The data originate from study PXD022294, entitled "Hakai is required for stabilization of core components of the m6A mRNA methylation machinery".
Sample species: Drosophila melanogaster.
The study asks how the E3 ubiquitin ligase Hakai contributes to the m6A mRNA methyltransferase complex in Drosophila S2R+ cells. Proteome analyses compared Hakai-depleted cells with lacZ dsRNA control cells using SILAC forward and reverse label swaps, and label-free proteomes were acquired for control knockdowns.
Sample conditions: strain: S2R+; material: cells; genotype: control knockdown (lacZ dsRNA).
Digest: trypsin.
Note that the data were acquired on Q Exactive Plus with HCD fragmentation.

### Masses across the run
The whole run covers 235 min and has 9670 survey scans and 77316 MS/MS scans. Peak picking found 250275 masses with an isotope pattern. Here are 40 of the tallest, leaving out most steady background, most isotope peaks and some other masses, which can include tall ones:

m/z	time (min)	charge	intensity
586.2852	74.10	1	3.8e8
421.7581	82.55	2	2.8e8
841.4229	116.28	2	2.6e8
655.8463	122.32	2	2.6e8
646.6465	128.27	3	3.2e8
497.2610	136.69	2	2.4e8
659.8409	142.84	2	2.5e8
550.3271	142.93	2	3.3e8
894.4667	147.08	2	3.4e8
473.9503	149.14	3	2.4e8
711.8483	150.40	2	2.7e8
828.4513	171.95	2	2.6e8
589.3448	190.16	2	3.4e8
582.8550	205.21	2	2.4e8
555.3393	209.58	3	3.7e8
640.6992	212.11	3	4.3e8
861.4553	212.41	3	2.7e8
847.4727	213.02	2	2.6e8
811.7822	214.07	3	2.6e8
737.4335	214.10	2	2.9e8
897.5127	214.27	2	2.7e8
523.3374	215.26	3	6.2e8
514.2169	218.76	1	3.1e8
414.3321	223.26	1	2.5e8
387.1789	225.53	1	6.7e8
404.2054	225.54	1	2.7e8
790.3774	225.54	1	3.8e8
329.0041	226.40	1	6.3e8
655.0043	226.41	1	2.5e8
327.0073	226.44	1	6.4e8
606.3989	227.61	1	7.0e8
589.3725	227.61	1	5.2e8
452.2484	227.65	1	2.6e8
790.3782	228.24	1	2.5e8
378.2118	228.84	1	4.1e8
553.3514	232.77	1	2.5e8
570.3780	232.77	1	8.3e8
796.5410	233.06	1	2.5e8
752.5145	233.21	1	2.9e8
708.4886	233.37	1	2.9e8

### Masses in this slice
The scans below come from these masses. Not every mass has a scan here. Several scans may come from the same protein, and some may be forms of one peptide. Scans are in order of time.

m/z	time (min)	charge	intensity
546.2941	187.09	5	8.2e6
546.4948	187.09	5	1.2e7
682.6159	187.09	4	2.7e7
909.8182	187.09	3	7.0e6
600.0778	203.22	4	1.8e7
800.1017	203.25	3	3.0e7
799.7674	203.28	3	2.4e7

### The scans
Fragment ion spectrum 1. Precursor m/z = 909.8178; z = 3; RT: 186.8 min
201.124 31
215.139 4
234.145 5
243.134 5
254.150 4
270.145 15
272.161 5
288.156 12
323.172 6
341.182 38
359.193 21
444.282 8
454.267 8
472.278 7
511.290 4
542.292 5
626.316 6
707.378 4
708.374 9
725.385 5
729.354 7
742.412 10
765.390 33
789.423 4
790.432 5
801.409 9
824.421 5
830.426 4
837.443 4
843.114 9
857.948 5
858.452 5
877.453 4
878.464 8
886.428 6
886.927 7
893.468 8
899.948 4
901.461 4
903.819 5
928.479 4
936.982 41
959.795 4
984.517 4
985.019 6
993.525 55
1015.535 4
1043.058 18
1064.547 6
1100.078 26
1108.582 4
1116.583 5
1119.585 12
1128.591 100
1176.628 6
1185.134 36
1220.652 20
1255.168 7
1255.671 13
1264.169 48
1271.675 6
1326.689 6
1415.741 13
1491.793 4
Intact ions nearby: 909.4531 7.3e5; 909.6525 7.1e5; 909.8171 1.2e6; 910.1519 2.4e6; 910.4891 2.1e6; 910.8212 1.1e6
Identified fragments:
- 234.15: y2+ +SK
- 765.39: y6+
- 1015.54: y8+ +HI
- 1116.58: y9+ +T
- 1415.74: y12+ +GNK
- 708.37: y12++
- 801.41: y14++ +AD
- 857.95: y15++ +L
- 893.47: y16++ +A
- 936.98: y17++ +S
- 993.53: y18++ +I
- 1043.06: y19++ +V
- 1100.08: y20++ +N
- 1128.59: y21++ +G
- 1185.13: y22++ +L
- 1220.65: y23++ +A
- 1264.17: y24++ +S
- 843.11: y24+++
- 201.12: b2+ +SL
- 288.16: b3+ +S
- 359.19: b4+ +A
- 472.28: b5+ +L
- 742.41: b8+ +GNV
- 984.52: y18-H2O++
- 985.02: y18-NH3++
- 1119.59: y21-H2O++
- 1176.63: y22-NH3++
- 1255.17: y24-H2O++
- 270.15: b3-H2O+
- 341.18: b4-H2O+
- 454.27: b5-H2O+
- 511.29: b6-H2O+
- 626.32: b7-NH3+
- 725.39: b8-NH3+
- 444.28: a5+
- 903.82: precursor-H2O+++
- 254.15: internal LSA-H2O
- 272.16: internal LSA
- 858.45: y15++ isotope
- 1255.67: y24-H2O++ isotope
Interpretation: SLSALGNVISALADGNKTHIPYRDSK
Confidence in the match: 99%
Other candidates: none
From: Kinesin heavy chain (Khc, P17210)

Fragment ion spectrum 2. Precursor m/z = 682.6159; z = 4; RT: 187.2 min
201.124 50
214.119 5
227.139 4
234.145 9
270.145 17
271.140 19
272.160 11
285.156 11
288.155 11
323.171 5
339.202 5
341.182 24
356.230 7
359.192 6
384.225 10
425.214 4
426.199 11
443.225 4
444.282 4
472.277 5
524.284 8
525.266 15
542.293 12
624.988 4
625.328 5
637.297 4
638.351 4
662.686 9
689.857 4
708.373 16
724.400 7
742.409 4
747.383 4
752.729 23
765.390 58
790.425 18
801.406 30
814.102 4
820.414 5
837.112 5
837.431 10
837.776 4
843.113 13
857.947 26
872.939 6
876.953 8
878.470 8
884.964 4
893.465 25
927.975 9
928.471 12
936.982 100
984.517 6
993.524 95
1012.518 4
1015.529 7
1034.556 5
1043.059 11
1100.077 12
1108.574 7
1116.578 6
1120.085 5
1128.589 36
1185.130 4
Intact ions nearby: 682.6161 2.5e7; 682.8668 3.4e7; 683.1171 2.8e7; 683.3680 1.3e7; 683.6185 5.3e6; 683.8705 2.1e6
The same neutral mass as scan 1, at another charge and at about the same time. Recurring here: scan 1's y16++, y17++, y18++, y19++, y20++, y21++, y22++ and y24+++.
Identified fragments:
- 234.15: y2+ +SK
- 765.39: y6+
- 878.47: y7+ +I
- 1015.53: y8+ +H
- 1116.58: y9+ +T
- 708.37: y12++ +GNK
- 801.41: y14++ +AD
- 857.95: y15++ +L
- 893.47: y16++ +A
- 936.98: y17++ +S
- 624.99: y17+++
- 993.52: y18++ +I
- 662.69: y18+++
- 1043.06: y19++ +V
- 1100.08: y20++ +N
- 1128.59: y21++ +G
- 752.73: y21+++
- 1185.13: y22++ +L
- 790.43: y22+++
- 814.10: y23+++ +A
- 843.11: y24+++ +S
- 201.12: b2+ +SL
- 288.16: b3+ +S
- 359.19: b4+ +A
- 472.28: b5+ +L
- 742.41: b8+ +GNV
- 747.38: y6-H2O+
- 927.98: y17-H2O++
- 928.47: y17-NH3++
- 984.52: y18-H2O++
- 1120.09: y21-NH3++
- 270.15: b3-H2O+
- 341.18: b4-H2O+
- 625.33: b7-H2O+
- 724.40: b8-H2O+
- 444.28: a5+
- 214.12: internal NV
- 271.14: internal GNV
- 272.16: internal LSA
- 285.16: internal LGN
- 384.23: internal LGNV
Interpretation: SLSALGNVISALADGNKTHIPYRDSK
Confidence in the match: 99%
Other candidates: none
From: Kinesin heavy chain (Khc, P17210)

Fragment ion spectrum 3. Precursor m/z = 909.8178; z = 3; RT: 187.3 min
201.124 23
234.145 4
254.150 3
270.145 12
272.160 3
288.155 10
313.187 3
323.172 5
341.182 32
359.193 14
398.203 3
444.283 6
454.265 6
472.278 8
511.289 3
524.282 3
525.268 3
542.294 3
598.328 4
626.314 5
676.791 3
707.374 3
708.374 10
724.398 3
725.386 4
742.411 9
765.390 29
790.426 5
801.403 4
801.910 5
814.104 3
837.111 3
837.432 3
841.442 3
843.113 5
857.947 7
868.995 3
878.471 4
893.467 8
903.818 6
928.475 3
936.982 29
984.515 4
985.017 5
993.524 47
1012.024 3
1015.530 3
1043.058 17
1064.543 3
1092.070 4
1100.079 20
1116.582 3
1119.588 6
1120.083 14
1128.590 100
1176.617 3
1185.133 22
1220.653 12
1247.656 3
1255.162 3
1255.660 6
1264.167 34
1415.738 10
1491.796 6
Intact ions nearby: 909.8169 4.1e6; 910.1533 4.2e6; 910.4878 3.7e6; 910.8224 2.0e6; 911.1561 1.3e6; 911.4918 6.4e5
Same precursor as scan 1 and at about the same time. The peaks in common include scan 1's y18++, y19++, y20++, y21++, y22++, y23++, y24++ and y24+++.
Identified fragments:
- 234.15: y2+ +SK
- 765.39: y6+
- 878.47: y7+ +I
- 1015.53: y8+ +H
- 1116.58: y9+ +T
- 1415.74: y12+ +GNK
- 708.37: y12++
- 801.40: y14++ +AD
- 857.95: y15++ +L
- 893.47: y16++ +A
- 936.98: y17++ +S
- 993.52: y18++ +I
- 1043.06: y19++ +V
- 1100.08: y20++ +N
- 1128.59: y21++ +G
- 1185.13: y22++ +L
- 1220.65: y23++ +A
- 814.10: y23+++
- 1264.17: y24++ +S
- 843.11: y24+++
- 201.12: b2+ +SL
- 288.16: b3+ +S
- 359.19: b4+ +A
- 472.28: b5+ +L
- 742.41: b8+ +GNV
- 1247.66: b24++
- 928.48: y17-NH3++
- 984.52: y18-H2O++
- 985.02: y18-NH3++
- 1119.59: y21-H2O++
- 1120.08: y21-NH3++
- 1176.62: y22-NH3++
- 1255.16: y24-H2O++
- 1255.66: y24-NH3++
- 270.15: b3-H2O+
- 341.18: b4-H2O+
- 454.27: b5-H2O+
- 511.29: b6-H2O+
- 626.31: b7-NH3+
- 724.40: b8-H2O+
- 725.39: b8-NH3+
- 444.28: a5+
- 903.82: precursor-H2O+++
- 254.15: internal LSA-H2O
- 272.16: internal LSA
- 801.91: y14++ isotope
Interpretation: SLSALGNVISALADGNKTHIPYRDSK
Confidence in the match: 99%
Other candidates: none
From: Kinesin heavy chain (Khc, P17210)

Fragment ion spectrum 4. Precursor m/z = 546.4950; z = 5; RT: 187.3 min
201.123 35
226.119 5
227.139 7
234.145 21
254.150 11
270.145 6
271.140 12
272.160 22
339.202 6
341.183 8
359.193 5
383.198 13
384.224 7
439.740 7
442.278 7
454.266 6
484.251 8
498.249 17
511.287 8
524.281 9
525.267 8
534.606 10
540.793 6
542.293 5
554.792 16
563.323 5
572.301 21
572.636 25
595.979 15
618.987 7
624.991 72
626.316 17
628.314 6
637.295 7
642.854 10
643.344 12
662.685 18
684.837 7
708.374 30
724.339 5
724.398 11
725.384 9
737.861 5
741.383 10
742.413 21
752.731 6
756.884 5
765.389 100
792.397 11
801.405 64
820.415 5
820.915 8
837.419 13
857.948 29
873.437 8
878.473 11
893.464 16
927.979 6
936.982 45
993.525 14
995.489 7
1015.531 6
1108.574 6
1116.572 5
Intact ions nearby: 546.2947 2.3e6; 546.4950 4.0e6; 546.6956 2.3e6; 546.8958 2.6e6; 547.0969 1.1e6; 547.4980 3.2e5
Identified fragments:
- 234.15: y2+ +SK
- 765.39: y6+
- 383.20: y6++
- 878.47: y7+ +I
- 439.74: y7++
- 1015.53: y8+ +H
- 1116.57: y9+ +T
- 708.37: y12++ +GNK
- 801.41: y14++ +AD
- 534.61: y14+++
- 857.95: y15++ +L
- 572.30: y15+++
- 893.46: y16++ +A
- 595.98: y16+++
- 936.98: y17++ +S
- 624.99: y17+++
- 993.53: y18++ +I
- 662.69: y18+++
- 752.73: y21+++ +GNV
- 201.12: b2+ +SL
- 359.19: b4+ +SA
- 643.34: b7+ +LGN
- 742.41: b8+ +V
- 756.88: y13-H2O++
- 792.40: y14-H2O++
- 927.98: y17-H2O++
- 270.15: b3-H2O+
- 341.18: b4-H2O+
- 454.27: b5-H2O+
- 511.29: b6-H2O+
- 626.32: b7-NH3+
- 724.40: b8-H2O+
- 725.38: b8-NH3+
- 254.15: internal LSA-H2O
- 271.14: internal GNV
- 272.16: internal LSA
- 384.22: internal LGNV
- 572.64: y15+++ isotope
Interpretation: SLSALGNVISALADGNKTHIPYRDSK selected as M+1
Confidence in the match: 99%
Other candidates: none
From: Kinesin heavy chain (Khc, P17210)

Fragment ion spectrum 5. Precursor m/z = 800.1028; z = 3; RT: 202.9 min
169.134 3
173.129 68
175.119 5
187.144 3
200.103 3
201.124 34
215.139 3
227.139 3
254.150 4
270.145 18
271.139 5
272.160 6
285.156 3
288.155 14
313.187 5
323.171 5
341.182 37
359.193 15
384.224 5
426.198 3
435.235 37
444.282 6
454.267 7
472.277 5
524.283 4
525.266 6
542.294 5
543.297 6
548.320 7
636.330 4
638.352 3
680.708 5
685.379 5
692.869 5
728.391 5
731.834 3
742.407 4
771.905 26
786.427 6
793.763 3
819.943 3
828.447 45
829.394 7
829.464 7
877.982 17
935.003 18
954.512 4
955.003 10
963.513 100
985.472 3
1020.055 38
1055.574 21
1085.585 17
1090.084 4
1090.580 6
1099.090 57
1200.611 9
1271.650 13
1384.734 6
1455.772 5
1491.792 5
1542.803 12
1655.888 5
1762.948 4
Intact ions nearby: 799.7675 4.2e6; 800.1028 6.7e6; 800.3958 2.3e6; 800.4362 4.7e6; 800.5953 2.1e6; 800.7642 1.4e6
Identified fragments:
- 175.12: y1+ +R
- 435.24: y3+ +PY
- 548.32: y4+ +I
- 685.38: y5+ +H
- 786.43: y6+ +T
- 1085.59: y9+ +GNK
- 543.30: y9++
- 1200.61: y10+ +D
- 1271.65: y11+ +A
- 636.33: y11++
- 1384.73: y12+ +L
- 692.87: y12++
- 1455.77: y13+ +A
- 728.39: y13++
- 1542.80: y14+ +S
- 771.91: y14++
- 1655.89: y15+ +I
- 828.45: y15++
- 877.98: y16++ +V
- 935.00: y17++ +N
- 963.51: y18++ +G
- 1020.06: y19++ +L
- 1055.57: y20++ +A
- 1099.09: y21++ +S
- 201.12: b2+ +SL
- 288.16: b3+ +S
- 359.19: b4+ +A
- 472.28: b5+ +L
- 742.41: b8+ +GNV
- 954.51: y18-H2O++
- 955.00: y18-NH3++
- 1090.08: y21-H2O++
- 1090.58: y21-NH3++
- 270.15: b3-H2O+
- 341.18: b4-H2O+
- 454.27: b5-H2O+
- 173.13: a2+
- 444.28: a5+
- 793.76: precursor-H2O+++
- 254.15: internal LSA-H2O
- 271.14: internal GNV
- 272.16: internal LSA
- 285.16: internal LGN
- 384.22: internal LGNV
Interpretation: SLSALGNVISALADGNKTHIPYR selected as M+1
Confidence in the match: 99%
Other candidates: none
From: Kinesin heavy chain (Khc, P17210)

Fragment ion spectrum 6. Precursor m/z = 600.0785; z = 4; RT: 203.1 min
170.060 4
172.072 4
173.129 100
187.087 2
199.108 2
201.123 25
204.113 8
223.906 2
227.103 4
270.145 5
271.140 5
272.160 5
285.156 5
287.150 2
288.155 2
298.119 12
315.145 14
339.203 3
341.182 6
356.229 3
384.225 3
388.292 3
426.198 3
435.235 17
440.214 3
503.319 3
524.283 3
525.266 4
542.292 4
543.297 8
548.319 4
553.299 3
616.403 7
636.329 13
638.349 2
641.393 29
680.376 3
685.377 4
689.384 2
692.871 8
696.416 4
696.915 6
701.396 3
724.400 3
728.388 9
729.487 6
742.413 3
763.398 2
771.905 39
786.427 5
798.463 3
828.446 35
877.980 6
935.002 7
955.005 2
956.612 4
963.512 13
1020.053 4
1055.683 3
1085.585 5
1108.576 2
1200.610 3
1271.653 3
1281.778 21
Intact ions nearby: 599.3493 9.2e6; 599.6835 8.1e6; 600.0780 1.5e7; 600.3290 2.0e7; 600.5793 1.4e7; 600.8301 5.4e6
Relative to scan 1, this peptide measures about 330.15 Da lighter. The peaks in common include scan 1's b2+, b3+ and b8+. Moved by the same mass, divided by the ion's charge: that scan's y6+ to 435.24 (y3+ here), y8+ to 685.38 (y5+ here), y9+ to 786.43 (y6+ here), y12+ to 1085.59 (y9+ here), y12++ to 543.30 (y9++ here).
Identified fragments:
- 435.24: y3+ +PYR
- 548.32: y4+ +I
- 685.38: y5+ +H
- 786.43: y6+ +T
- 1085.59: y9+ +GNK
- 543.30: y9++
- 1200.61: y10+ +D
- 1271.65: y11+ +A
- 636.33: y11++
- 692.87: y12++ +L
- 728.39: y13++ +A
- 771.91: y14++ +S
- 828.45: y15++ +I
- 877.98: y16++ +V
- 935.00: y17++ +N
- 963.51: y18++ +G
- 1020.05: y19++ +L
- 680.38: y19+++
- 201.12: b2+ +SL
- 288.16: b3+ +S
- 742.41: b8+
- 763.40: y14-NH3++
- 955.01: y18-NH3++
- 270.15: b3-H2O+
- 341.18: b4-H2O+
- 724.40: b8-H2O+
- 173.13: a2+
- 172.07: internal GN
- 271.14: internal GNV
- 272.16: internal LSA
- 285.16: internal LGN
- 384.23: internal LGNV
Interpretation: SLSALGNVISALADGNKTHIPYR
Confidence in the match: 99%
Other candidates: none
From: Kinesin heavy chain (Khc, P17210)
Probable co-eluting peptide: TVWQPEVNILLDLKK, 3+, precursor 599.35. Ions: y3+ 388.29, y4+ 503.32, y5+ 616.40, y6+ 729.49, y8+ 956.61, y9+ 1055.68, y11+ 1281.78

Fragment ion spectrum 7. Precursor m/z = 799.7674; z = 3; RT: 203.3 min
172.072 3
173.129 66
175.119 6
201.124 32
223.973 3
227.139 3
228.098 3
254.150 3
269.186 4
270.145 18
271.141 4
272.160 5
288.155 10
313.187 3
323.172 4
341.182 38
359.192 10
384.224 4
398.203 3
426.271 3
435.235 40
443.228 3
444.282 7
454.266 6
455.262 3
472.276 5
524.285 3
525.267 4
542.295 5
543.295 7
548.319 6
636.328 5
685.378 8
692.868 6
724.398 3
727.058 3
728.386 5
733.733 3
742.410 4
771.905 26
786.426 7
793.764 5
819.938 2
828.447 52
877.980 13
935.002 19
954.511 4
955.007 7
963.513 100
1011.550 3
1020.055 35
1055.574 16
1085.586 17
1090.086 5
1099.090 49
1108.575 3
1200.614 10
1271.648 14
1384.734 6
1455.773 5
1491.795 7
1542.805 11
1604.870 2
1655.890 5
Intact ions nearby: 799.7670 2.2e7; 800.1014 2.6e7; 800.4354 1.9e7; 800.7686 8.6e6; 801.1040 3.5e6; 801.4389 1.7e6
Same neutral mass as scan 6, at another charge and at about the same time. The peaks in common include that scan's y12++, y13++, y14++, y15++, y16++, y17++, y18++ and y19++.
Identified fragments:
- 175.12: y1+ +R
- 435.24: y3+ +PY
- 548.32: y4+ +I
- 685.38: y5+ +H
- 786.43: y6+ +T
- 1085.59: y9+ +GNK
- 543.30: y9++
- 1200.61: y10+ +D
- 1271.65: y11+ +A
- 636.33: y11++
- 1384.73: y12+ +L
- 692.87: y12++
- 1455.77: y13+ +A
- 728.39: y13++
- 1542.81: y14+ +S
- 771.91: y14++
- 1655.89: y15+ +I
- 828.45: y15++
- 877.98: y16++ +V
- 935.00: y17++ +N
- 963.51: y18++ +G
- 1020.06: y19++ +L
- 1055.57: y20++ +A
- 1099.09: y21++ +S
- 201.12: b2+ +SL
- 288.16: b3+ +S
- 359.19: b4+ +A
- 472.28: b5+ +L
- 742.41: b8+ +GNV
- 819.94: y15-NH3++
- 954.51: y18-H2O++
- 955.01: y18-NH3++
- 1090.09: y21-H2O++
- 270.15: b3-H2O+
- 341.18: b4-H2O+
- 454.27: b5-H2O+
- 724.40: b8-H2O+
- 173.13: a2+
- 444.28: a5+
- 793.76: precursor-H2O+++
- 172.07: internal GN
- 254.15: internal LSA-H2O
- 271.14: internal GNV
- 272.16: internal LSA
- 384.22: internal LGNV
Interpretation: SLSALGNVISALADGNKTHIPYR
Confidence in the match: 99%
Other candidates: none
From: Kinesin heavy chain (Khc, P17210)

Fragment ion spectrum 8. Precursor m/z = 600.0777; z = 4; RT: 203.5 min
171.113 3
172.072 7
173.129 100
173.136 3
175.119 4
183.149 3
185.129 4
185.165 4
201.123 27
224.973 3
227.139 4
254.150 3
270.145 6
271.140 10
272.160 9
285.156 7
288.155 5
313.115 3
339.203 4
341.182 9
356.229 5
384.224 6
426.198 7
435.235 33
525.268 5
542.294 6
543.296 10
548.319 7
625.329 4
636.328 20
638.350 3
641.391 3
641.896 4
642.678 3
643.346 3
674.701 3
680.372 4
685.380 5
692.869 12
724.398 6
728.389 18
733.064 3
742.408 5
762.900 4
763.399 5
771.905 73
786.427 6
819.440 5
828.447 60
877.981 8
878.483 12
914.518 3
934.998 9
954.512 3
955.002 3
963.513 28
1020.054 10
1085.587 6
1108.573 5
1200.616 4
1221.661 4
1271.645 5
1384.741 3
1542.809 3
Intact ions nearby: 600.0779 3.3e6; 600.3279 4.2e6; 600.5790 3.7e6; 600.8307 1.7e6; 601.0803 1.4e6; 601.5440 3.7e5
The same neutral mass as scan 7, at another charge and at about the same time. Recurring here: that scan's y13++, y14+, y14++, y15++, y16++, y17++, y18++ and y19++.
Identified fragments:
- 175.12: y1+ +R
- 435.24: y3+ +PY
- 548.32: y4+ +I
- 685.38: y5+ +H
- 786.43: y6+ +T
- 914.52: y7+ +K
- 1085.59: y9+ +GN
- 543.30: y9++
- 1200.62: y10+ +D
- 1271.65: y11+ +A
- 636.33: y11++
- 1384.74: y12+ +L
- 692.87: y12++
- 728.39: y13++ +A
- 1542.81: y14+ +S
- 771.91: y14++
- 828.45: y15++ +I
- 877.98: y16++ +V
- 935.00: y17++ +N
- 963.51: y18++ +G
- 642.68: y18+++
- 1020.05: y19++ +L
- 680.37: y19+++
- 733.06: y21+++ +SA
- 201.12: b2+ +SL
- 288.16: b3+ +S
- 643.35: b7+
- 742.41: b8+ +V
- 762.90: y14-H2O++
- 763.40: y14-NH3++
- 819.44: y15-H2O++
- 954.51: y18-H2O++
- 955.00: y18-NH3++
- 270.15: b3-H2O+
- 341.18: b4-H2O+
- 625.33: b7-H2O+
- 724.40: b8-H2O+
- 173.13: a2+
- 171.11: internal LG
- 172.07: internal GN
- 185.13: internal AL
- 254.15: internal LSA-H2O
- 271.14: internal GNV
- 272.16: internal LSA
- 285.16: internal LGN
- 384.22: internal LGNV
- 878.48: y16++ isotope
Interpretation: SLSALGNVISALADGNKTHIPYR
Confidence in the match: 99%
Other candidates: none
From: Kinesin heavy chain (Khc, P17210)

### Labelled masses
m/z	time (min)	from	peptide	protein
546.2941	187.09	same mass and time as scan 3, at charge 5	SLSALGNVISALADGNKTHIPYRDSK	Khc
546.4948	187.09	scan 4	SLSALGNVISALADGNKTHIPYRDSK selected as M+1	Khc
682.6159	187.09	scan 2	SLSALGNVISALADGNKTHIPYRDSK	Khc
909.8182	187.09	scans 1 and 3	SLSALGNVISALADGNKTHIPYRDSK	Khc
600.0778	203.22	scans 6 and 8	SLSALGNVISALADGNKTHIPYR	Khc
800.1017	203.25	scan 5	SLSALGNVISALADGNKTHIPYR selected as M+1	Khc
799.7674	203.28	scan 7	SLSALGNVISALADGNKTHIPYR	Khc

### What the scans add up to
- Scans 1, 2, 3, 4, 5, 6, 7 and 8: 2 peptides of Kinesin heavy chain (Khc, P17210). These scans cover residues 264-289 of its 975 residues.